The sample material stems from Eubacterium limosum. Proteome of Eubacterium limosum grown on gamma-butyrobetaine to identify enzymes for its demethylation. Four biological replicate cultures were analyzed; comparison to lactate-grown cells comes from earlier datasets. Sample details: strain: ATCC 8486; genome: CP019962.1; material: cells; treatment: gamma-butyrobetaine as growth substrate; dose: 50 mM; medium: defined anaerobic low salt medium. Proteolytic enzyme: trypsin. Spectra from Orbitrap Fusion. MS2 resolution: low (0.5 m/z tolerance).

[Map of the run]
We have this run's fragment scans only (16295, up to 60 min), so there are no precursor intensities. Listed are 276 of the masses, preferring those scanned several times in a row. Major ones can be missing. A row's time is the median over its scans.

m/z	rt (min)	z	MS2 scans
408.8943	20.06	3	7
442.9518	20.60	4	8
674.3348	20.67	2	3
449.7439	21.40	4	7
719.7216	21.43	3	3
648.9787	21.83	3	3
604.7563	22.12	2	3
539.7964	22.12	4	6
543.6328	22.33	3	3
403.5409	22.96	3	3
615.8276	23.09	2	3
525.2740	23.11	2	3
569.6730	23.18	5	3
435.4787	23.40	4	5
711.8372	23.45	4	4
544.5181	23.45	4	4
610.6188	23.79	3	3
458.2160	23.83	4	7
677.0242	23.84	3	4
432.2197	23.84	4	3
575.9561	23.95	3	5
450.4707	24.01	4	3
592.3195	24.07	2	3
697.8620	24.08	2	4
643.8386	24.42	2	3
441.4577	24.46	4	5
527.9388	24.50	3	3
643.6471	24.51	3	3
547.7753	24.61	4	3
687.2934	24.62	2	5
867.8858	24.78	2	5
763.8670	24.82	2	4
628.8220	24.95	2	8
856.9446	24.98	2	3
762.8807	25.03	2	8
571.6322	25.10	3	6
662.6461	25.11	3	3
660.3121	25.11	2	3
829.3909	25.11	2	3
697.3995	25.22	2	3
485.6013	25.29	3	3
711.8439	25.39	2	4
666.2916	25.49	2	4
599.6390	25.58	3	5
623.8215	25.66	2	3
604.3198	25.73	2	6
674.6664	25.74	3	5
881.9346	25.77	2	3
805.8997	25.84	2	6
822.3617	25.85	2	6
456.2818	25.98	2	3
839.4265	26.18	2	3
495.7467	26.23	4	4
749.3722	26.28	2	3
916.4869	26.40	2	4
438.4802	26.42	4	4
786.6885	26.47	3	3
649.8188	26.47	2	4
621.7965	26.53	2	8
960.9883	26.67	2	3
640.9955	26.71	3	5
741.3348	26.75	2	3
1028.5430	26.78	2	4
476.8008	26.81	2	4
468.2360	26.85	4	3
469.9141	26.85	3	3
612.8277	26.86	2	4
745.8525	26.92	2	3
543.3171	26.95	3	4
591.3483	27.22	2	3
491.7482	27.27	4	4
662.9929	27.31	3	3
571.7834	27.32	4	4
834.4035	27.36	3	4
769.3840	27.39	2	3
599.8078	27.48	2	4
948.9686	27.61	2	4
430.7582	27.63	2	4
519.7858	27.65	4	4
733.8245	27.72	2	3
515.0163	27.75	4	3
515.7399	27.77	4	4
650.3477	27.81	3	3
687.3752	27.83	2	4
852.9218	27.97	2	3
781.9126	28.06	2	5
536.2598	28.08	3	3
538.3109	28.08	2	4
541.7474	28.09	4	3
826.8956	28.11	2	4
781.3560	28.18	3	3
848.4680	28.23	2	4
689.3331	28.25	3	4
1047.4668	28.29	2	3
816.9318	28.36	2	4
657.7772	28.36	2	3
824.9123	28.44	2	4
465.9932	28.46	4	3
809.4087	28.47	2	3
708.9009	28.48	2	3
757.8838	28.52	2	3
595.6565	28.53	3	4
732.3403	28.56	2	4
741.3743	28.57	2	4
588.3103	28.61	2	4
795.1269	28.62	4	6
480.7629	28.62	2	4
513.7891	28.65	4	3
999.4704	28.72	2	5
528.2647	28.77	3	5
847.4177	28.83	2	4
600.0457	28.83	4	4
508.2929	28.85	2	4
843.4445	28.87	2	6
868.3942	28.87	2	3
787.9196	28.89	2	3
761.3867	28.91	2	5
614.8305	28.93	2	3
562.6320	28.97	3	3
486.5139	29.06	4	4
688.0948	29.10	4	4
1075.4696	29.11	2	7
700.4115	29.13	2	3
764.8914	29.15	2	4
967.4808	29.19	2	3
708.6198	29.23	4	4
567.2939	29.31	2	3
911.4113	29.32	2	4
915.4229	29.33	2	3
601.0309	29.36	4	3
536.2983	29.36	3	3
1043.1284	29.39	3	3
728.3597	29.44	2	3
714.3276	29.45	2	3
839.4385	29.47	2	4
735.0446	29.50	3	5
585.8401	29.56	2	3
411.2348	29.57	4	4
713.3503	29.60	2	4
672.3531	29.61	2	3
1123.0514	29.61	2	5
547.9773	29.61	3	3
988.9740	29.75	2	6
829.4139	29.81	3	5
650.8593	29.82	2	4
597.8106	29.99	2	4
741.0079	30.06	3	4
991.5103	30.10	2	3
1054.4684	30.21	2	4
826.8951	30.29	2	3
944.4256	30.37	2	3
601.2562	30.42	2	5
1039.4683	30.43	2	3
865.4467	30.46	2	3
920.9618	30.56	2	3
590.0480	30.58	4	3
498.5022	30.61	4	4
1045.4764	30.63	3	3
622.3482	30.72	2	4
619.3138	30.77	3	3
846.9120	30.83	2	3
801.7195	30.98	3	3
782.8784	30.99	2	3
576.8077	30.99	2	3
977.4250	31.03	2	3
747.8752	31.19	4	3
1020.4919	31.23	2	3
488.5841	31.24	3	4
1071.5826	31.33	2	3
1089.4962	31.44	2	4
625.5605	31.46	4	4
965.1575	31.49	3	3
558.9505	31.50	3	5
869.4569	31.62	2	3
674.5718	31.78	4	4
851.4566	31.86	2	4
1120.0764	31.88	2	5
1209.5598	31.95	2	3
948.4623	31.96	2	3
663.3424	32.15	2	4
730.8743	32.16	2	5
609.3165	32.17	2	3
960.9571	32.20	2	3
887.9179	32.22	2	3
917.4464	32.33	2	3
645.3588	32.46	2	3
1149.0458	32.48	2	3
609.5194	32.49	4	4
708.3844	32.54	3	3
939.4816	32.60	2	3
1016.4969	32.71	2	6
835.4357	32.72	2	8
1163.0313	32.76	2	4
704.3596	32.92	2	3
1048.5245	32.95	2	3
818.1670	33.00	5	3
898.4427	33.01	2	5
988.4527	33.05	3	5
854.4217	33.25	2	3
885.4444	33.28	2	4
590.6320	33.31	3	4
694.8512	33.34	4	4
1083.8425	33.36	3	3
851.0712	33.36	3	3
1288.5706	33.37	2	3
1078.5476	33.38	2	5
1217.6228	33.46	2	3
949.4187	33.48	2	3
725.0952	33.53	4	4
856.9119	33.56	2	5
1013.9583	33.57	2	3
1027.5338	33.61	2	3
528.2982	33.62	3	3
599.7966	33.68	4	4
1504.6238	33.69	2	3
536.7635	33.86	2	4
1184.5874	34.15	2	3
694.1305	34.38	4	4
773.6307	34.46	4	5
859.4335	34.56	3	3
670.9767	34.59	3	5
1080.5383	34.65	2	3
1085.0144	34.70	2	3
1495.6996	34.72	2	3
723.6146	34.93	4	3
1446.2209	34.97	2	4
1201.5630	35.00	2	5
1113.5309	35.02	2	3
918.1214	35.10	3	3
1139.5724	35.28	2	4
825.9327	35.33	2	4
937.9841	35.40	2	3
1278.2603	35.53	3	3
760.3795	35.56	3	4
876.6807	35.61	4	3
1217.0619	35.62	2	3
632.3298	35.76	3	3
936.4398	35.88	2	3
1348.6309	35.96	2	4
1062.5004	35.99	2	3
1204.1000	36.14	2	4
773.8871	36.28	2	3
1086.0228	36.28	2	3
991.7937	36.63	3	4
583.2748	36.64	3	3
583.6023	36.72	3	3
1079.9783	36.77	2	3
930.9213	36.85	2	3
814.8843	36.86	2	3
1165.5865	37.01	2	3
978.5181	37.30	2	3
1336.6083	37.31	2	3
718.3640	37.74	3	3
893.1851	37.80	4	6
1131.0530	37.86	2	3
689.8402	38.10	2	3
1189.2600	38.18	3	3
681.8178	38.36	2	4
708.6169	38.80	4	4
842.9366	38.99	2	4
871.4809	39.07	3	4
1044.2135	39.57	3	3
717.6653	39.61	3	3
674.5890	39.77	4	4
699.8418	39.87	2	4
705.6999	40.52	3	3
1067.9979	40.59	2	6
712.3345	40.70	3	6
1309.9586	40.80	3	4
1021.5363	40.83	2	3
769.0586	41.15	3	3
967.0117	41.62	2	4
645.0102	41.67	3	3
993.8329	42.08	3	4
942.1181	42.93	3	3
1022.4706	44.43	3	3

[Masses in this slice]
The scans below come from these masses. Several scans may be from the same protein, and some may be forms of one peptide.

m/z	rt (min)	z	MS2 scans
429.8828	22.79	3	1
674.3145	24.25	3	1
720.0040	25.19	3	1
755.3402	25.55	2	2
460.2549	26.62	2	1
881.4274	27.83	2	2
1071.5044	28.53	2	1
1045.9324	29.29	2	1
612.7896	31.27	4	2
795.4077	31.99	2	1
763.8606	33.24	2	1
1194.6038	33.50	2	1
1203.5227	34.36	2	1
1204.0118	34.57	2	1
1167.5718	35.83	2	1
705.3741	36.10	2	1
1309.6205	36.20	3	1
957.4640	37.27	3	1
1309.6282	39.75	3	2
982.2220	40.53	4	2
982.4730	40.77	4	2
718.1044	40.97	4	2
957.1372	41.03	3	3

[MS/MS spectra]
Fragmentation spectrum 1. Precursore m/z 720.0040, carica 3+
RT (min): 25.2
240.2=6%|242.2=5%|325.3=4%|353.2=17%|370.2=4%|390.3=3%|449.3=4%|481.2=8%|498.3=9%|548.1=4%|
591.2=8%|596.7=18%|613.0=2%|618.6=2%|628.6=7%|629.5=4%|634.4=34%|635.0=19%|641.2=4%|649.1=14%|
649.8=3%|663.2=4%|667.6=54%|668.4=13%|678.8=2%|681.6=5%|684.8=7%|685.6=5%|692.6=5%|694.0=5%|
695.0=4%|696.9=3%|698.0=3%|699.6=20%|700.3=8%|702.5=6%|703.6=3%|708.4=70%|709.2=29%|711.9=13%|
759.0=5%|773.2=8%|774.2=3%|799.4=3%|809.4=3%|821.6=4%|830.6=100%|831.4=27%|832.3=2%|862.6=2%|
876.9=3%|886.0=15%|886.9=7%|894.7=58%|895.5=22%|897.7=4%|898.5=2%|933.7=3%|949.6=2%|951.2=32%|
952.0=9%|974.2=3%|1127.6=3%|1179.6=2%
Ions assigned:
y8++: 498.3
y11++ +DSV: 649.1
y12++ +T: 699.6
y14++ +DM(ox): 830.6
y15+++ +Q: 596.7
y16++ +L: 951.2
b3-H2O: 353.2
b4-H2O: 481.2
y16+++ or y5-NH3: 634.4
y15++ or y7: 894.7
Call: EQLQDM(ox)TDSVTDKVNQYK [firm]
Source protein: YtxH domain-containing protein (B2M23_11735, A0AAC9W2Y6)

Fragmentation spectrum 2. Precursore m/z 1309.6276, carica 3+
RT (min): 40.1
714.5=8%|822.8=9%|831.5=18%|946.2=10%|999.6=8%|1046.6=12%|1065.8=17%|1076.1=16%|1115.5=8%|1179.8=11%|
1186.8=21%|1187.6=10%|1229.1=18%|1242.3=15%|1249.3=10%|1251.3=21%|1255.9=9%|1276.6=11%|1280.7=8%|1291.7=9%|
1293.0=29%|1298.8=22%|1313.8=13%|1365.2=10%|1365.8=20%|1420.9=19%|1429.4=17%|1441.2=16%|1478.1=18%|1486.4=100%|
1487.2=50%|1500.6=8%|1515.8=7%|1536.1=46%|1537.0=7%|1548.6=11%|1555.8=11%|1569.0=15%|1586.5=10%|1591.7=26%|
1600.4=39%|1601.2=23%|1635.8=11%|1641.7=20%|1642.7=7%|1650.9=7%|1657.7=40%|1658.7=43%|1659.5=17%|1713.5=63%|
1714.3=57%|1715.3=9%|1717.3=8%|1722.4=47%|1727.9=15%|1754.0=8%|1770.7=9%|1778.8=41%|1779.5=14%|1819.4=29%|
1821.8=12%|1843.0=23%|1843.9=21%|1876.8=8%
Ions assigned:
y9: 831.5
y10 +D: 946.2
y15: 1515.8
y20++: 1065.8
y22++ +EL: 1186.8
y23++ +E: 1251.3
y25++ +DI: 1365.2
y26++ +Q: 1429.4
y27++ +N: 1486.4
y28++ +V: 1536.1
y29++ +E: 1600.4
y30++ +D: 1657.7
y33++ +EIQ: 1843.0
y33+++: 1229.1
b26++: 1548.6
b28++ +GE: 1641.7
b32++: 1819.4
y19-H2O++: 999.6
b18-H2O++: 1076.1
b30-H2O++: 1717.3
y32++ or b15-H2O: 1778.8
Call: IQEIQDEVNQDIEELNEELEALQKEDGEAVADAAK as its M+1 isotope [speculative] / IQEIQDEVN(deam)QDIEELNEELEALQKEDGEAVADAAK [speculative] / IQEIQ(deam)DEVNQDIEELNEELEALQKEDGEAVADAAK [speculative] / IQEIQDEVNQ(deam)DIEELNEELEALQKEDGEAVADAAK [speculative]
Source protein: YtxH domain-containing protein (B2M23_11735, A0AAC9W2Y6), if the peptide is right

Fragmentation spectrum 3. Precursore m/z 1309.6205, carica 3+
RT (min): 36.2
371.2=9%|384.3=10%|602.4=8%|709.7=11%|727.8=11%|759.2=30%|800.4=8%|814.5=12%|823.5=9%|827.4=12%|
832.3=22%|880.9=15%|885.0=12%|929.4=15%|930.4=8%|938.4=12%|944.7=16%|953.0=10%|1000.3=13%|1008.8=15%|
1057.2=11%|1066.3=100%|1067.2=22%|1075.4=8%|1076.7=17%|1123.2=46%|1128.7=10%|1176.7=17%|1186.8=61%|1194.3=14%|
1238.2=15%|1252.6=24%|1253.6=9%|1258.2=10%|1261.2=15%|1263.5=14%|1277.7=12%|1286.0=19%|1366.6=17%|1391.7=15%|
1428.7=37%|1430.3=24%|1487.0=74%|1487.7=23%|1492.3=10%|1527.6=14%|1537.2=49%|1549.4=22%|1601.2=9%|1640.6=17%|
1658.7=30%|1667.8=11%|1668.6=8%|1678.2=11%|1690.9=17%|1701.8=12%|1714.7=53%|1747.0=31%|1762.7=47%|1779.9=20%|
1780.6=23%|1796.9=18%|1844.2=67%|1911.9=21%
Ions assigned:
y11: 1075.4
y12++ +K: 602.4
y15++ +ALQ(deam): 759.2
y16++ +E: 823.5
y18++ +EL: 944.7
y19++ +E: 1008.8
y20++ +N: 1066.3
y27++: 1487.0
y29++ +EV: 1601.2
y30++ +D: 1658.7
b3 +IQE: 371.2
b15: 1796.9
b31++: 1762.7
y10-NH3: 929.4
y14-NH3: 1428.7
y20-H2O++: 1057.2
b8-NH3: 938.4
b15-NH3: 1779.9
y10-NH3 iso1: 930.4
Call: IQEIQDEVNQDIEELNEELEALQ(deam)KEDGEAVADAAK [tentative] / IQEIQDEVNQDIEELN(deam)EELEALQKEDGEAVADAAK [speculative]
These differ only in where the modification sits.
Source protein: YtxH domain-containing protein (B2M23_11735, A0AAC9W2Y6), if the peptide is right

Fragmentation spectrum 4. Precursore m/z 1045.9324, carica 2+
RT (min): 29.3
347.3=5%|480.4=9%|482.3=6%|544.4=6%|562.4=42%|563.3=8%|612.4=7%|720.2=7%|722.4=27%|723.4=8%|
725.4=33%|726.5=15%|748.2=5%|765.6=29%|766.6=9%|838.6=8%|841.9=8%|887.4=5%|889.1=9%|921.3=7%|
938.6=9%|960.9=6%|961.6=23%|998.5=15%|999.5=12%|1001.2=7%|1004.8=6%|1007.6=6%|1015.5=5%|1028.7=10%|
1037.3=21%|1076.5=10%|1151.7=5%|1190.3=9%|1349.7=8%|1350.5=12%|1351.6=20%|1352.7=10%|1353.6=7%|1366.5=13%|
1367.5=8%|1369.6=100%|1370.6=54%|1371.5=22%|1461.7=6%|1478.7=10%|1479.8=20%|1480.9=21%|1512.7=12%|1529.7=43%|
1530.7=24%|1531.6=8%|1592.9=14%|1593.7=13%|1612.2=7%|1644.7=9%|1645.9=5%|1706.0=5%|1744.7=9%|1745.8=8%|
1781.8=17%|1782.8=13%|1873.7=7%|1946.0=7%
Ions assigned:
y3 +EAK: 347.3
y6 +YSQ: 725.4
y7 +I: 838.6
y8 +C(cam): 998.5
y11 +PC(cam)N: 1369.6
y12 +C(cam): 1529.7
y12++: 765.6
y13 +D: 1644.7
y14++ +E: 887.4
y15++ +F: 960.9
b6: 722.4
b11: 1366.5
b14 +YSQ: 1744.7
b15 +E: 1873.7
y11-H2O: 1351.6
b9-NH3: 1076.5
y5 or b5: 562.4
y12-NH3 or b12-NH3: 1512.7
precursor-H2O++: 1037.3
b6 iso1: 723.4
y6 iso1: 726.5
y11-H2O iso1: 1352.7
b11 iso1: 1367.5
y11 iso1: 1370.6
y12 iso1: 1530.7
y13 iso1: 1645.9
b14 iso1: 1745.8
Call: GLFEDC(cam)PC(cam)NC(cam)IYSQEAK [firm]
Source protein: Uncharacterized protein (B2M23_13945, A0AAC9W3Z3)

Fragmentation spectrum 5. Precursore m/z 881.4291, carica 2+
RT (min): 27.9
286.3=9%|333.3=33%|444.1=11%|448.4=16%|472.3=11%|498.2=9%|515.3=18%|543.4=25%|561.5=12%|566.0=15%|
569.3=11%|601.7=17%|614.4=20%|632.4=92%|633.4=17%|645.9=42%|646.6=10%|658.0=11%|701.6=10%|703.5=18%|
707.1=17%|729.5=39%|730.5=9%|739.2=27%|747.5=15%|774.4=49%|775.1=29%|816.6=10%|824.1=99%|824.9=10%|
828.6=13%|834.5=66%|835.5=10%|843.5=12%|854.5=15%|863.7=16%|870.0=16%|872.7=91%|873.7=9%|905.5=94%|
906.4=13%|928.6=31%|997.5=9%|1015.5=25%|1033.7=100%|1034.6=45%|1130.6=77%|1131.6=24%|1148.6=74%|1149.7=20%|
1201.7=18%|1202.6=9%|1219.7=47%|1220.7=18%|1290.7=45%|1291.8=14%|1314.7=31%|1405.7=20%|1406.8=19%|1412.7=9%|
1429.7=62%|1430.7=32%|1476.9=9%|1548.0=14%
Ions assigned:
y3 +SVK: 333.3
y4 +D: 448.4
y5 +I: 561.5
y6 +A: 632.4
y7 +D: 747.5
y8 +S: 834.5
y9 +A: 905.5
y10 +K: 1033.7
y11 +D: 1148.6
y12 +A: 1219.7
y13 +A: 1290.7
y13++: 645.9
y14 +D: 1405.7
y14++: 703.5
y15 +A: 1476.9
y15++: 739.2
y16++ +A: 774.4
y17++ +V: 824.1
b3 +DVA: 286.3
b5 +AD: 472.3
b8 +AAD: 729.5
b10 +KA: 928.6
b11 +S: 1015.5
b12 +D: 1130.6
b13 +A: 1201.7
b14 +I: 1314.7
b14++: 658.0
b15 +D: 1429.7
y8-H2O: 816.6
b11-H2O: 997.5
b15-NH3: 1412.7
a6: 515.3
b6 or y5-H2O: 543.4
b12++ or y11-H2O++: 566.0
b7 or y6-H2O: 614.4
precursor-H2O++: 872.7
y6 iso1: 633.4
b8 iso1: 730.5
y8 iso1: 835.5
y9 iso1: 906.4
y10 iso1: 1034.6
y11 iso1: 1149.7
y12 iso1: 1220.7
y13 iso1: 1291.8
y14 iso1: 1406.8
b15 iso1: 1430.7
Call: DVAADAADKASDAIDSVK [firm]
Source protein: YtxH domain-containing protein (B2M23_11735, A0AAC9W2Y6)

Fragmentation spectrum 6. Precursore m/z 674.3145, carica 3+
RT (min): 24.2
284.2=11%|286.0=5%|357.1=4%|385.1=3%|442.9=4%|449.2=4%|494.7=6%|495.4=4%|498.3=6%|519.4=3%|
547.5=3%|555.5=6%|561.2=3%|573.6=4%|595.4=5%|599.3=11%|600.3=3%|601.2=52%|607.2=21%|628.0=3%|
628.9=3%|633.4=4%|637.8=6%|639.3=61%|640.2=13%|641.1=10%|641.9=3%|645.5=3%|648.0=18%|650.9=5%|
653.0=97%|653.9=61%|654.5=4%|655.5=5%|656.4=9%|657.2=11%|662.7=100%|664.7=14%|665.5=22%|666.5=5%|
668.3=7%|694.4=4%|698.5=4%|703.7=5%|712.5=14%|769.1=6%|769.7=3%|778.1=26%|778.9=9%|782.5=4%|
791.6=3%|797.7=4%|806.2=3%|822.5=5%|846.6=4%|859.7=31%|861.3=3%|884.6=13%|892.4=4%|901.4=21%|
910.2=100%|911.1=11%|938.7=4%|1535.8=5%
Ions assigned:
y2 +HK: 284.2
y4 +VD: 498.3
y5 +T: 599.3
y8 +DGL: 884.6
y8++: 442.9
y12++: 648.0
y14++ +ME: 778.1
y15++ +Y: 859.7
y16++ +T: 910.2
y16+++: 607.2
b12++: 655.5
y6-H2O: 694.4
y16-H2O+++: 601.2
b4-H2O: 449.2
y6 or y13++: 712.5
y16-H2O++ or y16-NH3++: 901.4
y5 iso1: 600.3
Call: TTTYMESHSVDGLTVDHK [firm]
Source protein: aspartate kinase (B2M23_10335, A0AAC9QUH3)

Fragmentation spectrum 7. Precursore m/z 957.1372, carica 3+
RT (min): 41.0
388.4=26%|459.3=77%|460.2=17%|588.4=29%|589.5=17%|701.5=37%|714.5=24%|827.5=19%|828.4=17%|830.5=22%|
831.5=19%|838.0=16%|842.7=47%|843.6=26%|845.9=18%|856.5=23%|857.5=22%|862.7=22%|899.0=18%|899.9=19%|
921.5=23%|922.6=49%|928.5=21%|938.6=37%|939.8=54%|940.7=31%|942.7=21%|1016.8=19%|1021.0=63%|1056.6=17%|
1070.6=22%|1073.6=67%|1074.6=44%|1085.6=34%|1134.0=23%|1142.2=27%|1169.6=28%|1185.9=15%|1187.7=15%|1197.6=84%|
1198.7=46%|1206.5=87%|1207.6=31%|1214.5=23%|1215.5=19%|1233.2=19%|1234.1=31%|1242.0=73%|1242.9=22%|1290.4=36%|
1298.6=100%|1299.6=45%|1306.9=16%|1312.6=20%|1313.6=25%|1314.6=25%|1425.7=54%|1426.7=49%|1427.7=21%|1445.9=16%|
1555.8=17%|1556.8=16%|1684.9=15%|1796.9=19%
Ions assigned:
y3 +LQK: 388.4
y4 +A: 459.3
y5 +E: 588.4
y6 +L: 701.5
y7 +E: 830.5
y9 +NE: 1073.6
y22++: 1314.6
b7: 856.5
b10 +VNQ: 1197.6
b11 +D: 1312.6
b12 +I: 1425.7
b14++ +EE: 842.7
b15 +L: 1796.9
b15++: 899.0
b20++: 1206.5
b21++ +A: 1242.0
b22++ +L: 1298.6
y9-NH3: 1056.6
y10-NH3 or a10: 1169.6
y4 iso1: 460.2
y9 iso1: 1074.6
b10 iso1: 1198.7
b12 iso1: 1426.7
Call: IQEIQDEVNQDIEELNEELEALQK [good]
Source protein: YtxH domain-containing protein (B2M23_11735, A0AAC9W2Y6)

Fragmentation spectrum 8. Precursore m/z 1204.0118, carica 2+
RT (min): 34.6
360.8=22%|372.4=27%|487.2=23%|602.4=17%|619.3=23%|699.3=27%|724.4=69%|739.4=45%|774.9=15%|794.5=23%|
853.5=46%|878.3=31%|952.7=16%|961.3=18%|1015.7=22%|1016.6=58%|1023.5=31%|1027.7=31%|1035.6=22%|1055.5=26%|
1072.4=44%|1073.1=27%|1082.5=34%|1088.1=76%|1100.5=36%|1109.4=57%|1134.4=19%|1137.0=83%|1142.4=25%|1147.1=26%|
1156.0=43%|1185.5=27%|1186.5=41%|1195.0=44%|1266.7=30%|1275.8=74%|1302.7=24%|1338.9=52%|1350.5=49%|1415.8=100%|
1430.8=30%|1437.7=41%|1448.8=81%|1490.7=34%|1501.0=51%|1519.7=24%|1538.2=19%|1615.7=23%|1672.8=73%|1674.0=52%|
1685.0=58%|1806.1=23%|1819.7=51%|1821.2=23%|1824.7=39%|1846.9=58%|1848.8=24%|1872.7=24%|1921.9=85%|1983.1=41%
Ions assigned:
y6: 724.4
y7 +E: 853.5
y8 +V: 952.7
y9 +A: 1023.5
y11 +DQ: 1266.7
y14 +DAY: 1615.7
y15 +G: 1672.8
y16 +F: 1819.7
y19++ +QDT: 1082.5
b4: 372.4
b5 +D: 487.2
b17: 1846.9
b14-H2O: 1437.7
b10-NH3 or y17++: 961.3
precursor-H2O++: 1195.0
y15 iso1: 1674.0
Call: DGAQDTFGDAYDQAVEYGEN(deam)LK [good]
Source protein: YtxH domain-containing protein (B2M23_11735, A0AAC9W2Y6)

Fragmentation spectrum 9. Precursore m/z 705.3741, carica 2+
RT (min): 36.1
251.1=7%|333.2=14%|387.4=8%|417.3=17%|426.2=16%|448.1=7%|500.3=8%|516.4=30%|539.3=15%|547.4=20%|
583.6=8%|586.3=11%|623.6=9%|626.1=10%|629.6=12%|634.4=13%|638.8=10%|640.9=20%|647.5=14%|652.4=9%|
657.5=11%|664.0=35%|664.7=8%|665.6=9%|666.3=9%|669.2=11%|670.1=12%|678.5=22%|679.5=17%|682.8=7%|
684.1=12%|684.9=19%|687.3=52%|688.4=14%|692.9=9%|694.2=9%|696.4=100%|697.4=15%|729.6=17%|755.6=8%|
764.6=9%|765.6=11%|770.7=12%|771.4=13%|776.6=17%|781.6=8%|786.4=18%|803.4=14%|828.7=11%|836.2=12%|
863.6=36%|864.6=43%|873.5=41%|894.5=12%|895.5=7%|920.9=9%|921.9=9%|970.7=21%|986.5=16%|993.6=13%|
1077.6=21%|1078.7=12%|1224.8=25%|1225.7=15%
Ions assigned:
y3 +LER: 417.3
y4 +V: 516.4
y5 +I: 629.6
y6 +F: 776.6
y7 +S: 863.6
y9 +DV: 1077.6
y10 +F: 1224.8
b3 +NAF: 333.2
b4 +D: 448.1
b5 +V: 547.4
b6 +S: 634.4
b7 +F: 781.6
b8 +I: 894.5
b9 +V: 993.6
precursor-H2O++: 696.4
b8 iso1: 895.5
y9 iso1: 1078.7
y10 iso1: 1225.7
Call: NAFDVSFIVLER [firm]
Source protein: aspartate kinase (B2M23_10335, A0AAC9QUH3)

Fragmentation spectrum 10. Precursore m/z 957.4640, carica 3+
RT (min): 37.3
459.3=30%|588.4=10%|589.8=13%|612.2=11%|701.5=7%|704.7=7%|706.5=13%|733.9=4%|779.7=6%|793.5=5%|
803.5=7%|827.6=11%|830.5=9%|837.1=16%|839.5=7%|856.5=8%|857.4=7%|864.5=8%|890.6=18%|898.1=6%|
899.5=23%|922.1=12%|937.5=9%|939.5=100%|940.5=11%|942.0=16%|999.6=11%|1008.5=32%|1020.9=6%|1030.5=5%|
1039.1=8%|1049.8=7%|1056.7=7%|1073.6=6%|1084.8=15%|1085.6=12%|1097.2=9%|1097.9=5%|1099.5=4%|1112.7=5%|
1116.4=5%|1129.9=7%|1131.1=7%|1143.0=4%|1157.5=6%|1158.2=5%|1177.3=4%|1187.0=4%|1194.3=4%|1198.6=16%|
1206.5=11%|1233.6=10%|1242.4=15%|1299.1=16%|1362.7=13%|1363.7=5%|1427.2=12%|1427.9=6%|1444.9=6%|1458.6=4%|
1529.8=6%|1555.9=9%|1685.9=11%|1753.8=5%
Relative to scan 7, the neutral mass is about 0.98 Da heavier. Recurring here: scan 7's b15++, b20++, b21++, y4, y5, y6, y7 and y9.
Ions assigned:
y4: 459.3
y5 +E: 588.4
y6 +L: 701.5
y7 +E: 830.5
y9 +NE: 1073.6
y12 +EEL: 1444.9
y13++ +I: 779.7
y14++ +D: 837.1
y17++ +VN(deam)Q: 1008.5
y20++ +QDE: 1194.3
b5: 612.2
b7 +DE: 856.5
b10 +VN(deam)Q: 1198.6
b13 +DIE: 1555.9
b15++ +EL: 899.5
b17++ +NE: 1020.9
b20++ +ELE: 1206.5
b21++ +A: 1242.4
b22++ +L: 1299.1
b23++ +Q: 1362.7
y9-NH3: 1056.7
b7-NH3: 839.5
b8-H2O: 937.5
b15-H2O++: 890.6
Call: IQEIQDEVN(deam)QDIEELNEELEALQK [fair] / IQEIQDEVNQ(deam)DIEELNEELEALQK [speculative]
These differ only in where the modification sits.
Source protein: YtxH domain-containing protein (B2M23_11735, A0AAC9W2Y6)

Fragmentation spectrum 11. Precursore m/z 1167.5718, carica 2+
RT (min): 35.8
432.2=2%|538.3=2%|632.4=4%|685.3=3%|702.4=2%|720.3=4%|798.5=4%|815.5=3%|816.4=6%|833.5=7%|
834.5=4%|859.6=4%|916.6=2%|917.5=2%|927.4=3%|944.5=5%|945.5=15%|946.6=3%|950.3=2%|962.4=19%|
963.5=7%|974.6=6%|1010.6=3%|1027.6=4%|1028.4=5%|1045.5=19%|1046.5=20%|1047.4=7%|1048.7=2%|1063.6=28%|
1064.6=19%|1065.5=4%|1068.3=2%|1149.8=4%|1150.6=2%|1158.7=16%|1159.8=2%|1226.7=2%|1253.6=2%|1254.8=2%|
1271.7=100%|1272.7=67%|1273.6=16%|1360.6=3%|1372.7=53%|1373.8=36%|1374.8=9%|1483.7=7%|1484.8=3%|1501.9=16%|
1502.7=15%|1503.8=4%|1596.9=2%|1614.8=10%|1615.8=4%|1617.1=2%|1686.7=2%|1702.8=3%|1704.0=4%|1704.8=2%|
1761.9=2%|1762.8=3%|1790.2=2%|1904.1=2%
Ions assigned:
y4: 432.2
y6 +SL: 632.4
y8 +NL: 859.6
y9 +D: 974.6
y12 +PEA: 1271.7
y13 +T: 1372.7
y14 +E: 1501.9
y15 +L: 1614.8
y16 +F: 1761.9
y18++ +EE: 1010.6
b6: 720.3
b7 +L: 833.5
b8 +E: 962.4
b9 +T: 1063.6
b12 +PEA: 1360.6
b15 +DNL: 1702.8
y10-H2O: 1027.6
y12-H2O: 1253.6
y12-NH3: 1254.8
y14-H2O: 1483.7
y15-H2O: 1596.9
b6-H2O: 702.4
b7-H2O: 815.5
b7-NH3: 816.4
b8-H2O: 944.5
b8-NH3: 945.5
b9-NH3: 1046.5
b9-H2O or y10: 1045.5
precursor-H2O++: 1158.7
b7 iso1: 834.5
b8-NH3 iso1: 946.6
b8 iso1: 963.5
b9-NH3 iso1: 1047.4
b9 iso1: 1064.6
y12 iso1: 1272.7
y13 iso1: 1373.8
y14-H2O iso1: 1484.8
y14 iso1: 1502.7
y15 iso1: 1615.8
b15 iso1: 1704.0
Call: SNLEEFLETPEADNLSLDVAK [firm]
Source protein: PTS glucose transporter subunit IIA (B2M23_10370, A0AAC9W2Q2)

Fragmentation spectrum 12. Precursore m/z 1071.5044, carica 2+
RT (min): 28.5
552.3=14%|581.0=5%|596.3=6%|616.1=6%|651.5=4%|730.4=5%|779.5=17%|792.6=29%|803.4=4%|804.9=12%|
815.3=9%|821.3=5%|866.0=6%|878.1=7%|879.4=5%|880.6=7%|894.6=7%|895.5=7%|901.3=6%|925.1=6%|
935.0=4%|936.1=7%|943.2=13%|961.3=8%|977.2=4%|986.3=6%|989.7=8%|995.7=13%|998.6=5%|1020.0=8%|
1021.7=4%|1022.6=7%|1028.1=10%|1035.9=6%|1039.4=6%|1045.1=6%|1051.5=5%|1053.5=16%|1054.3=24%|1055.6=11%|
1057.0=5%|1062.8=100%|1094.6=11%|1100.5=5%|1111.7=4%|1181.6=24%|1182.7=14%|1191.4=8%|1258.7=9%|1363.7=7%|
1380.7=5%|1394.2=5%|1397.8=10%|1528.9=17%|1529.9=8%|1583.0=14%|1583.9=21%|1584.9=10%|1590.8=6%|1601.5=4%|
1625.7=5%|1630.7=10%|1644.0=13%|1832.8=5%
Ions assigned:
y4: 552.3
y5 +V: 651.5
y6 +K: 779.5
y7 +D: 894.6
y8 +T: 995.7
y9 +V: 1094.6
y10 +S: 1181.6
y12 +TD: 1397.8
y13 +M: 1528.9
y14 +D: 1644.0
b8: 961.3
b12: 1363.7
b14 +KV: 1590.8
b16 +NQ: 1832.8
y12-NH3: 1380.7
y14-H2O: 1625.7
b5-H2O: 596.3
y16++ or b8-H2O: 943.2
precursor-H2O++: 1062.8
y10 iso1: 1182.7
y13 iso1: 1529.9
Call: EQLQDMTDSVTDKVNQYK [firm]
Source protein: YtxH domain-containing protein (B2M23_11735, A0AAC9W2Y6)

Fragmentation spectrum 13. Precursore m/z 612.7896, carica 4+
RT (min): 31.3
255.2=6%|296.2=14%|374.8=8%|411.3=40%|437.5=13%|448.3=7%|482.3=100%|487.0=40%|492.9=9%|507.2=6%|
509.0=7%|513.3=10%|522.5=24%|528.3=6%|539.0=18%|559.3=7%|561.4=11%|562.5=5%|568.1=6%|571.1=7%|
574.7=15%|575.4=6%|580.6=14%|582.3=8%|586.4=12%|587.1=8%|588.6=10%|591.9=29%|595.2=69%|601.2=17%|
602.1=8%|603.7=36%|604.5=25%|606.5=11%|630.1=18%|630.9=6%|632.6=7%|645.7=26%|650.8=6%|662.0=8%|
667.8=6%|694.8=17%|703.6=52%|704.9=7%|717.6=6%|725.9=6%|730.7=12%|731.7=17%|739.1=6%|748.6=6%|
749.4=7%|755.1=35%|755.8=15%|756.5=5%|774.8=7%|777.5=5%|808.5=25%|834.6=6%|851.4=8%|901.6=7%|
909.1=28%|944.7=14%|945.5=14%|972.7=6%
Against scan 5, the neutral mass is about 686.29 Da heavier. The peaks in common include that scan's y4, y5, y8, y13++, y14++ and y15++.
Ions assigned:
y4: 448.3
y5 +I: 561.4
y8 +SDA: 834.6
y11++ +DKA: 574.7
y13++ +AA: 645.7
y14++ +D: 703.6
y15++ +A: 739.1
y19++: 945.5
y23+++: 755.1
b6: 559.3
b9 +KDV: 901.6
b10++ +A: 487.0
b11++ +A: 522.5
b14++ +DAA: 650.8
b18++: 851.4
b19++ +D: 909.1
b20++ +A: 944.7
b20+++: 630.1
b13-H2O++ or b19+++: 606.5
y5 iso1: 562.5
Call: DAADDAKDVAADAADKASDAIDSVK [firm]
Source protein: YtxH domain-containing protein (B2M23_11735, A0AAC9W2Y6)

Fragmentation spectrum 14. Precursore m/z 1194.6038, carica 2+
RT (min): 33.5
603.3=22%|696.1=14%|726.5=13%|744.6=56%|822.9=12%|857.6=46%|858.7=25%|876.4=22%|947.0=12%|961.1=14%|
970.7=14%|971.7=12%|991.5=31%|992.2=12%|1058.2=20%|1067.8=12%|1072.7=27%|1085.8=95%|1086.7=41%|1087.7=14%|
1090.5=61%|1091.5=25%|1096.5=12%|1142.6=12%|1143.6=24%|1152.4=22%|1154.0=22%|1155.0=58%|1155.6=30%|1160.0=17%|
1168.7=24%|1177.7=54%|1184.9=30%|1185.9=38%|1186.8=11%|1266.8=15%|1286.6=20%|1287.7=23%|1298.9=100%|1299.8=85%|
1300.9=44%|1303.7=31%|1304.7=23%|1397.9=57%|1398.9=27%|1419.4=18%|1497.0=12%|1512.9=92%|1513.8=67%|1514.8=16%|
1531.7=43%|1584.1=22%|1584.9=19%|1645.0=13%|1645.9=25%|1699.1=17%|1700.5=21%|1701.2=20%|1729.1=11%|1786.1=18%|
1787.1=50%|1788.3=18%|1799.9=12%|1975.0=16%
Ions assigned:
y7: 744.6
y8 +I: 857.6
y9 +I: 970.7
y10 +D: 1085.8
y11 +V: 1184.9
y12 +N: 1298.9
y13 +V: 1397.9
y14 +D: 1512.9
y16 +DA: 1699.1
y17 +S: 1786.1
y20++ +SEL: 1058.2
b5: 603.3
b8 +SDA: 876.4
b9 +D: 991.5
b10 +V: 1090.5
b12 +NV: 1303.7
b14 +DI: 1531.7
b15 +I: 1645.0
b18 +TQT: 1975.0
y7-H2O: 726.5
y10-H2O: 1067.8
b10-H2O: 1072.7
b12-NH3: 1286.6
precursor-H2O++: 1185.9
y8 iso1: 858.7
y10 iso1: 1086.7
b10 iso1: 1091.5
y12 iso1: 1299.8
b12 iso1: 1304.7
y13 iso1: 1398.9
y14 iso1: 1513.8
Call: C(cam)LSELSDADVNVDIITQTAPVK [firm]
Source protein: aspartate kinase (B2M23_10335, A0AAC9QUH3)

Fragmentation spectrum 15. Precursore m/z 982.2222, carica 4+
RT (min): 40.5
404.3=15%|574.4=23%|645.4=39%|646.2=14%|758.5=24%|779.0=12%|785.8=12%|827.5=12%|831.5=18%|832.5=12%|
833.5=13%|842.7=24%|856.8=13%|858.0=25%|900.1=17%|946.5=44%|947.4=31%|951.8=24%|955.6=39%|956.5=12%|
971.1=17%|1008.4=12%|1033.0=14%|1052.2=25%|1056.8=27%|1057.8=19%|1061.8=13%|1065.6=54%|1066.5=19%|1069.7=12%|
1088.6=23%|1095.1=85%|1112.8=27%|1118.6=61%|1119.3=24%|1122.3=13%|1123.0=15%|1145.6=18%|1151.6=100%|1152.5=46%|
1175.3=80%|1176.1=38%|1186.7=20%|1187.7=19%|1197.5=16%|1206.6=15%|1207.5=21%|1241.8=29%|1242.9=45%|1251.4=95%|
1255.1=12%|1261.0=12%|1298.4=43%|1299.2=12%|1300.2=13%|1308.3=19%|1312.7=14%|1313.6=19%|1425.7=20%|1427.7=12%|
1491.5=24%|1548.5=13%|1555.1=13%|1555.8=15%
Relative to scan 7, the neutral mass is about 1056.47 Da heavier. Shared peaks include that scan's b10, b11, b12, b21++ and b22++.
Ions assigned:
y4: 404.3
y6 +VA: 574.4
y7 +A: 645.4
y9 +GE: 831.5
y10 +D: 946.5
y15++: 758.5
y19++: 1008.4
y20++ +N: 1065.6
y21++ +L: 1122.3
y23++ +EE: 1251.4
b8: 955.6
b9 +N: 1069.7
b10 +Q: 1197.5
b11 +D: 1312.7
b12 +I: 1425.7
b21++: 1241.8
b22++ +L: 1298.4
b26++: 1548.5
y13-H2O: 1313.6
y14-NH3: 1427.7
y22++ or y12-NH3: 1186.7
y7 iso1: 646.2
y9 iso1: 832.5
y10 iso1: 947.4
b8 iso1: 956.5
Call: IQEIQDEVNQDIEELNEELEALQKEDGEAVADAAK [good]
Source protein: YtxH domain-containing protein (B2M23_11735, A0AAC9W2Y6)

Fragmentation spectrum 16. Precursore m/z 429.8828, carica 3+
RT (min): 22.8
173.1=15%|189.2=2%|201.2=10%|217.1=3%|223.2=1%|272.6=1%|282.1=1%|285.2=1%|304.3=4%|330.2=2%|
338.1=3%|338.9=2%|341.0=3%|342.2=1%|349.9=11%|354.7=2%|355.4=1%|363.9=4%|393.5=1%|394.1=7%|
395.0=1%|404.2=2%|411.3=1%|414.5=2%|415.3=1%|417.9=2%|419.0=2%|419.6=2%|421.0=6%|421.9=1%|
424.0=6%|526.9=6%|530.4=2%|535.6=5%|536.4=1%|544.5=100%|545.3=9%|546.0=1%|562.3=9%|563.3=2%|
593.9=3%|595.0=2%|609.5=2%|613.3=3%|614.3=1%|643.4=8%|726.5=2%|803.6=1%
Ions assigned:
y2 +ER: 304.3
y4 +EE: 562.3
y5++ +I: 338.1
y9++: 544.5
y10++ +V: 593.9
b2 +TV: 201.2
b6: 613.3
b7++ +I: 363.9
a2: 173.1
precursor-H2O+++: 424.0
y4 iso1: 563.3
b6 iso1: 614.3
Call: TVFHGAIEEER [firm]
Source protein: Uncharacterized protein (B2M23_13945, A0AAC9W3Z3)

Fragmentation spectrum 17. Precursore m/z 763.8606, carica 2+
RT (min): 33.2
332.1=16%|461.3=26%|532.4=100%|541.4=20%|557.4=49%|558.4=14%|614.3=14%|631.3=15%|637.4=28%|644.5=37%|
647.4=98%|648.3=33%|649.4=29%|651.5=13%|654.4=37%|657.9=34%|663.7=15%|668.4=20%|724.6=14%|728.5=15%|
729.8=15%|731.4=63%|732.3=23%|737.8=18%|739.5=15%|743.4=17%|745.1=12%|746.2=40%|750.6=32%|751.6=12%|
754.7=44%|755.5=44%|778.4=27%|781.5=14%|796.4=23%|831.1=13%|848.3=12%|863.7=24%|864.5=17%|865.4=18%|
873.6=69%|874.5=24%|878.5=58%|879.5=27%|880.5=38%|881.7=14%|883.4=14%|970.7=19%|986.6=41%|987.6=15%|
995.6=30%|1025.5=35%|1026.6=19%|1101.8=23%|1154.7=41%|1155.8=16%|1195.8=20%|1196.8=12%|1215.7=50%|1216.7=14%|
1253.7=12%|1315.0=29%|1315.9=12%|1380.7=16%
Ions assigned:
y5: 557.4
y6 +S: 644.5
y7 +S: 731.4
y8 +F: 878.5
y9 +F: 1025.5
y10 +E: 1154.7
y11 +V: 1253.7
b6: 649.4
b7 +F: 796.4
b8 +S: 883.4
b6-H2O: 631.3
b7-H2O: 778.4
b8-H2O: 865.4
precursor-H2O++: 754.7
y5 iso1: 558.4
y7 iso1: 732.3
y8 iso1: 879.5
y9 iso1: 1026.6
y10 iso1: 1155.8
Call: N(deam)GTVEFFSSPIDGR [good]
Source protein: PTS glucose transporter subunit IIA (B2M23_10370, A0AAC9W2Q2)

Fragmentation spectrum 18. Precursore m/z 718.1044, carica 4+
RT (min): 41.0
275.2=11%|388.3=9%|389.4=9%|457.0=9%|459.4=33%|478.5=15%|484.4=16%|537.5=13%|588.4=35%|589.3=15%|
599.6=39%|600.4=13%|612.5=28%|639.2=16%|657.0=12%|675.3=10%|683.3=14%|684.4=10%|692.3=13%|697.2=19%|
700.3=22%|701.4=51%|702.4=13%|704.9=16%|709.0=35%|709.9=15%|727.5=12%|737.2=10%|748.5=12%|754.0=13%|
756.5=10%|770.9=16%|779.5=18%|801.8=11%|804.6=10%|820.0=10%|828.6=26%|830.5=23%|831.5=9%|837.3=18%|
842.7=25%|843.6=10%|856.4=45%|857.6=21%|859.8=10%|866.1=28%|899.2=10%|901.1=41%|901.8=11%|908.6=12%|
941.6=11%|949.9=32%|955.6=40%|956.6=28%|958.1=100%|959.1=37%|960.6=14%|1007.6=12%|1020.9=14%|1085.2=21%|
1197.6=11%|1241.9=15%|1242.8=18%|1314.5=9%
Same neutral mass as scan 7, in a different charge state and at about the same time. Recurring here: that scan's b14++, b15++, y3, y4, y5, y6, y7 and y22++.
Ions assigned:
y2 +QK: 275.2
y3 +L: 388.3
y4 +A: 459.4
y5 +E: 588.4
y6 +L: 701.4
y7 +E: 830.5
y9++ +NE: 537.5
y13++: 779.5
y14++ +D: 837.3
y15++ +Q: 901.1
y16++ +N: 958.1
y17++ +V: 1007.6
y22++: 1314.5
b4: 484.4
b5 +Q: 612.5
b6 +D: 727.5
b7 +E: 856.4
b8 +V: 955.6
b10 +NQ: 1197.6
b10++: 599.6
b14++: 842.7
b15++ +L: 899.2
b18++ +NEE: 1085.2
y6-H2O: 683.3
y5 iso1: 589.3
y6 iso1: 702.4
y7 iso1: 831.5
b7 iso1: 857.6
b8 iso1: 956.6
Call: IQEIQDEVNQDIEELNEELEALQK [firm]
Source protein: YtxH domain-containing protein (B2M23_11735, A0AAC9W2Y6)

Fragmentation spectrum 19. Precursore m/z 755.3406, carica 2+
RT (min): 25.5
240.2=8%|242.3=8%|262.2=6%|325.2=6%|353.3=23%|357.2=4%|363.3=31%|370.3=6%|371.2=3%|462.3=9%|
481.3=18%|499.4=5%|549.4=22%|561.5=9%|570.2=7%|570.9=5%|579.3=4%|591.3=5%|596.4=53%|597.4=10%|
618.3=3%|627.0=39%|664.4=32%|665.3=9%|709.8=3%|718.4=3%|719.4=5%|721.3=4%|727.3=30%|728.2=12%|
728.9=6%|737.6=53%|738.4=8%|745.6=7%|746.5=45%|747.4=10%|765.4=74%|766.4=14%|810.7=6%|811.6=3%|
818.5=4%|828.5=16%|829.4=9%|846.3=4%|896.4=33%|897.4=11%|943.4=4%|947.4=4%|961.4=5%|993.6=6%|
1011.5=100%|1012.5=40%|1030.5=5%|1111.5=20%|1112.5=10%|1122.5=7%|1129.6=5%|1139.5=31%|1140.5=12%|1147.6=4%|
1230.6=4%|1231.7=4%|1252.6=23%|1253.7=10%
Against scan 12, this peptide measures about 632.33 Da lighter. Shared peaks include that scan's b8. Shifted by that mass: that scan's y7 to 262.2 (y2 here), y8 to 363.3 (y3 here), y9 to 462.3 (y4 here), y10 to 549.4 (y5 here), y12 to 765.4 (y7 here).
Ions assigned:
y2 +DK: 262.2
y3 +T: 363.3
y4 +V: 462.3
y5 +S: 549.4
y6 +D: 664.4
y7 +T: 765.4
y8 +M: 896.4
y9 +D: 1011.5
y10 +Q: 1139.5
y11 +L: 1252.6
y11++: 627.0
b3 +EQL: 371.2
b4 +Q: 499.4
b7 +DMT: 846.3
b8 +D: 961.4
b10 +SV: 1147.6
y9-H2O: 993.6
y10-NH3: 1122.5
y10-H2O++: 561.5
b2-H2O: 240.2
b3-H2O: 353.3
b4-H2O: 481.3
b5-H2O: 596.4
b6-H2O: 727.3
b7-H2O: 828.5
b8-H2O: 943.4
b9-H2O: 1030.5
b10-H2O: 1129.6
b11-H2O: 1230.6
a7: 818.5
precursor-H2O++: 746.5
y6 iso1: 665.3
b6-H2O iso1: 728.2
y7 iso1: 766.4
y8 iso1: 897.4
y9 iso1: 1012.5
y10 iso1: 1140.5
y11 iso1: 1253.7
Call: EQLQDMTDSVTDK [firm]
Source protein: YtxH domain-containing protein (B2M23_11735, A0AAC9W2Y6)

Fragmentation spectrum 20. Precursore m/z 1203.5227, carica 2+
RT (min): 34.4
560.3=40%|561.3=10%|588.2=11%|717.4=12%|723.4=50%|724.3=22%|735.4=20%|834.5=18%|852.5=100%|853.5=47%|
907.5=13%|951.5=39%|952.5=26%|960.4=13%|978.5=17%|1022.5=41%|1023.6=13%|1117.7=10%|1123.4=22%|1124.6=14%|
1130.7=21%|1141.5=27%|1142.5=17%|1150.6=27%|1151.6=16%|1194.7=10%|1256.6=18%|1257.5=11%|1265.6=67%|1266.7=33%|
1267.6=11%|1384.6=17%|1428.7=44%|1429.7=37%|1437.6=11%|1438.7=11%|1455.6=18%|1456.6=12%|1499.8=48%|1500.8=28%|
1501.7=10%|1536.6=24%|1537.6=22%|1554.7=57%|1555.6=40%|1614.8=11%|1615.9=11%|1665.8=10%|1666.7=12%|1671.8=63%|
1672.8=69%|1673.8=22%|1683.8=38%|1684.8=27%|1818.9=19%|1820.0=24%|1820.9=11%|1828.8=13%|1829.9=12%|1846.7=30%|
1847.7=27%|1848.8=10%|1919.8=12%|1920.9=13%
Ions assigned:
y5: 560.3
y6 +Y: 723.4
y7 +E: 852.5
y8 +V: 951.5
y9 +A: 1022.5
y10 +Q: 1150.6
y11 +D: 1265.6
y12 +Y: 1428.7
y13 +A: 1499.8
y14 +D: 1614.8
y15 +G: 1671.8
y16 +F: 1818.9
y17 +T: 1919.8
y20++ +AQD: 1117.7
b6: 588.2
b7 +F: 735.4
b9 +GD: 907.5
b10 +A: 978.5
b11 +Y: 1141.5
b12 +D: 1256.6
b13 +Q: 1384.6
b14 +A: 1455.6
b15 +V: 1554.7
b16 +E: 1683.8
b17 +Y: 1846.7
y7-H2O: 834.5
b7-H2O: 717.4
b10-H2O: 960.4
b14-H2O: 1437.6
b15-H2O: 1536.6
b16-H2O: 1665.8
b16-NH3: 1666.7
b17-H2O: 1828.8
precursor-H2O++: 1194.7
y5 iso1: 561.3
y6 iso1: 724.3
y7 iso1: 853.5
y8 iso1: 952.5
y9 iso1: 1023.6
b11 iso1: 1142.5
y10 iso1: 1151.6
b12 iso1: 1257.5
y11 iso1: 1266.7
y12 iso1: 1429.7
b14-H2O iso1: 1438.7
b14 iso1: 1456.6
y13 iso1: 1500.8
b15 iso1: 1555.6
y14 iso1: 1615.9
y15 iso1: 1672.8
b16 iso1: 1684.8
y16 iso1: 1820.0
b17-H2O iso1: 1829.9
b17 iso1: 1847.7
y17 iso1: 1920.9
Call: DGAQDTFGDAYDQAVEYGENLK [firm]
Source protein: YtxH domain-containing protein (B2M23_11735, A0AAC9W2Y6)

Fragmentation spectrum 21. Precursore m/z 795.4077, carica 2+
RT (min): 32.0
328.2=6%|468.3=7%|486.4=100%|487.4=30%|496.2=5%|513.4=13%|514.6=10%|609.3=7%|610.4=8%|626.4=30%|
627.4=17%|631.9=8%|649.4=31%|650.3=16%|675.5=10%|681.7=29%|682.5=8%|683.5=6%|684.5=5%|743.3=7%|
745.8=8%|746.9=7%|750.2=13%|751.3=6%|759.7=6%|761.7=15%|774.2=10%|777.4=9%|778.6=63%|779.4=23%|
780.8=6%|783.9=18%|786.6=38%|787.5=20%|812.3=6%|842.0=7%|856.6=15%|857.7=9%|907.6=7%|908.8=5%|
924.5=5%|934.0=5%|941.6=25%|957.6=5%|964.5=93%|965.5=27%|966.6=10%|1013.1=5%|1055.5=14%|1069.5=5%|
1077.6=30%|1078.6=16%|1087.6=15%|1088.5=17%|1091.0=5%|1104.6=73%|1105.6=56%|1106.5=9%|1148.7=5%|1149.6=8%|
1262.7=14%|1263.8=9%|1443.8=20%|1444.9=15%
Ions assigned:
y4: 486.4
y5 +Y: 649.4
y6 +E: 778.6
y7 +E: 907.6
y8 +G: 964.5
y9 +L: 1077.6
y10 +A: 1148.7
y11 +N: 1262.7
y11++: 631.9
y12++ +V: 681.7
b3 +DIV: 328.2
b5 +NA: 513.4
b6 +L: 626.4
b7 +G: 683.5
b9 +EE: 941.6
b10 +Y: 1104.6
b13 +PEI: 1443.8
y4-H2O: 468.3
b5-NH3: 496.2
b6-NH3: 609.3
b9-NH3: 924.5
b10-NH3: 1087.6
precursor-H2O++: 786.6
y4 iso1: 487.4
y5 iso1: 650.3
y7 iso1: 908.8
y8 iso1: 965.5
y9 iso1: 1078.6
b10 iso1: 1105.6
y11 iso1: 1263.8
b13 iso1: 1444.9
Call: DIVNALGEEYPEIK [firm]
Source protein: aspartate kinase (B2M23_10335, A0AAC9QUH3)

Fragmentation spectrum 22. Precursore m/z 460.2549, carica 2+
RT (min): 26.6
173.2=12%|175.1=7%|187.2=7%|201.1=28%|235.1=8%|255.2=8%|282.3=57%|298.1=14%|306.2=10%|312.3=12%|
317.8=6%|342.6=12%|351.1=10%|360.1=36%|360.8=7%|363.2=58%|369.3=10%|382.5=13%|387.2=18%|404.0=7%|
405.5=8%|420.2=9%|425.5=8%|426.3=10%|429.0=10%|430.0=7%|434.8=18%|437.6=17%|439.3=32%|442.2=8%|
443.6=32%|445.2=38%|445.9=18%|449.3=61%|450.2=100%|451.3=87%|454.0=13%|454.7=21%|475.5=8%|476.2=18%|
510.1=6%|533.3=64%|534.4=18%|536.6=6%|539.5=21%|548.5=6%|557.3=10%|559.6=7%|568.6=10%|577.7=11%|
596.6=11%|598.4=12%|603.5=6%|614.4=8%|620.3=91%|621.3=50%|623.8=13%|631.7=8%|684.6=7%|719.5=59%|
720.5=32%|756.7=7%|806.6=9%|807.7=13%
Ions assigned:
y1 +R: 175.1
y2 +M: 306.2
y3 +G: 363.2
y4 +I: 476.2
y5 +G: 533.3
y6 +S: 620.3
y7 +V: 719.5
y7++: 360.1
y8 +S: 806.6
b2 +LS: 201.1
b4 +VS: 387.2
b6 +GI: 557.3
b7 +G: 614.4
b3-H2O: 282.3
b4-H2O: 369.3
b5-H2O: 426.3
a2: 173.2
y5 iso1: 534.4
y7 iso1: 720.5
Call: LSVSGIGMR [firm]
Source protein: aspartate kinase (B2M23_10335, A0AAC9QUH3)

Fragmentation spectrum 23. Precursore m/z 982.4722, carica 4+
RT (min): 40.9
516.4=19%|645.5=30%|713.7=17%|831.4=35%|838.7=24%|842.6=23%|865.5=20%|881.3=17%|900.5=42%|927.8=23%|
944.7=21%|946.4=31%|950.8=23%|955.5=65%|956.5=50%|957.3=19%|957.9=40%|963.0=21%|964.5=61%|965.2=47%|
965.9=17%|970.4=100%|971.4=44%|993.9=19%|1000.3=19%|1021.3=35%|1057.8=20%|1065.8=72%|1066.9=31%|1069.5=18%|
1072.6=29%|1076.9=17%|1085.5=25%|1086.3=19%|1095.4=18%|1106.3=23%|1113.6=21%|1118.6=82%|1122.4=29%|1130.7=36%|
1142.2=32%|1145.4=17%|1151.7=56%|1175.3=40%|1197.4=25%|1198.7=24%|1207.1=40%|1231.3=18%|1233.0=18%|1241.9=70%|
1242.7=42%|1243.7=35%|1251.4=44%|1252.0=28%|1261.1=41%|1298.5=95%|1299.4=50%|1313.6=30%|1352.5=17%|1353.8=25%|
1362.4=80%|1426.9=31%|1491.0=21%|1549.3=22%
Ions assigned:
y7: 645.5
y9 +GE: 831.4
y10 +D: 946.4
y20++: 1065.8
y21++ +L: 1122.4
y23++ +EE: 1251.4
b8: 955.5
b9 +N: 1069.5
b14++: 842.6
b17++ +LN(deam)E: 1021.3
b18++ +E: 1085.5
b19++ +L: 1142.2
b21++ +EA: 1241.9
b22++ +L: 1298.5
b23++ +Q: 1362.4
b24++ +K: 1426.9
b25++ +E: 1491.0
y13-H2O: 1313.6
y21-H2O++: 1113.6
b23-H2O++: 1353.8
b10 or b20-H2O++: 1197.4
b8 iso1: 956.5
Call: IQEIQDEVNQDIEELN(deam)EELEALQKEDGEAVADAAK [tentative] / IQEIQDEVNQ(deam)DIEELNEELEALQKEDGEAVADAAK [speculative] / IQEIQDEVN(deam)QDIEELNEELEALQKEDGEAVADAAK [speculative] / IQEIQDEVNQDIEELNEELEALQKEDGEAVADAAK as its M+1 isotope [speculative]
Source protein: YtxH domain-containing protein (B2M23_11735, A0AAC9W2Y6)

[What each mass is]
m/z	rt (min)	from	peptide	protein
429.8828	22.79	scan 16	TVFHGAIEEER	Uncharacterized protein (A0AAC9W3Z3)
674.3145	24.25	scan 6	TTTYMESHSVDGLTVDHK	aspartate kinase (A0AAC9QUH3)
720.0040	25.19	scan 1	EQLQDM(ox)TDSVTDKVNQYK	YtxH domain-containing protein (A0AAC9W2Y6)
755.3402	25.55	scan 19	EQLQDMTDSVTDK	YtxH domain-containing protein (A0AAC9W2Y6)
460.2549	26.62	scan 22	LSVSGIGMR	aspartate kinase (A0AAC9QUH3)
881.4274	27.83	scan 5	DVAADAADKASDAIDSVK	YtxH domain-containing protein (A0AAC9W2Y6)
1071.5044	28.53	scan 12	EQLQDMTDSVTDKVNQYK	YtxH domain-containing protein (A0AAC9W2Y6)
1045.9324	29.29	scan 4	GLFEDC(cam)PC(cam)NC(cam)IYSQEAK	Uncharacterized protein (A0AAC9W3Z3)
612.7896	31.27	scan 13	DAADDAKDVAADAADKASDAIDSVK	YtxH domain-containing protein (A0AAC9W2Y6)
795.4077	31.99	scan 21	DIVNALGEEYPEIK	aspartate kinase (A0AAC9QUH3)
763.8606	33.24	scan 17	N(deam)GTVEFFSSPIDGR	PTS glucose transporter subunit IIA (A0AAC9W2Q2)
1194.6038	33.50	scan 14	C(cam)LSELSDADVNVDIITQTAPVK	aspartate kinase (A0AAC9QUH3)
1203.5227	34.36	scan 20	DGAQDTFGDAYDQAVEYGENLK	YtxH domain-containing protein (A0AAC9W2Y6)
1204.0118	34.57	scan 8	DGAQDTFGDAYDQAVEYGEN(deam)LK	YtxH domain-containing protein (A0AAC9W2Y6)
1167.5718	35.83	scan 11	SNLEEFLETPEADNLSLDVAK	PTS glucose transporter subunit IIA (A0AAC9W2Q2)
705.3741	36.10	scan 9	NAFDVSFIVLER	aspartate kinase (A0AAC9QUH3)
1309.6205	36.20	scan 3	IQEIQDEVNQDIEELNEELEALQ(deam)KEDGEAVADAAK (uncertain)	YtxH domain-containing protein (A0AAC9W2Y6), if the peptide is right
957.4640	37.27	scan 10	IQEIQDEVN(deam)QDIEELNEELEALQK (site uncertain)	YtxH domain-containing protein (A0AAC9W2Y6)
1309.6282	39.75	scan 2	IQEIQDEVNQDIEELNEELEALQKEDGEAVADAAK as its M+1 isotope (only a guess)	YtxH domain-containing protein (A0AAC9W2Y6), if the peptide is right
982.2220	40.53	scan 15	IQEIQDEVNQDIEELNEELEALQKEDGEAVADAAK	YtxH domain-containing protein (A0AAC9W2Y6)
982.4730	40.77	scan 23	IQEIQDEVNQDIEELN(deam)EELEALQKEDGEAVADAAK (modification uncertain)	YtxH domain-containing protein (A0AAC9W2Y6)
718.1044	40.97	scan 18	IQEIQDEVNQDIEELNEELEALQK	YtxH domain-containing protein (A0AAC9W2Y6)
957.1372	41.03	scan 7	IQEIQDEVNQDIEELNEELEALQK	YtxH domain-containing protein (A0AAC9W2Y6)

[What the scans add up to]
- Scans 1, 5, 7, 8, 10, 12, 13, 15, 18, 19, 20 and 23: 7 peptides of YtxH domain-containing protein (B2M23_11735, A0AAC9W2Y6). These scans cover residues 40-79, 86-120 and 128-152 of its 161 residues. Scans 2 and 3 may belong here too.
- Scans 4 and 16: 2 peptides of Uncharacterized protein (B2M23_13945, A0AAC9W3Z3). These scans cover residues 44-54 and 68-84 of its 137 residues.
- Scans 6, 9, 14, 21 and 22: 5 peptides of aspartate kinase (B2M23_10335, A0AAC9QUH3). These scans cover residues 2-19, 38-71, 78-91 and 101-109 of its 163 residues.
- Scans 11 and 17: 2 peptides of PTS glucose transporter subunit IIA (B2M23_10370, A0AAC9W2Q2). These scans cover residues 555-575 and 591-604 of its 743 residues.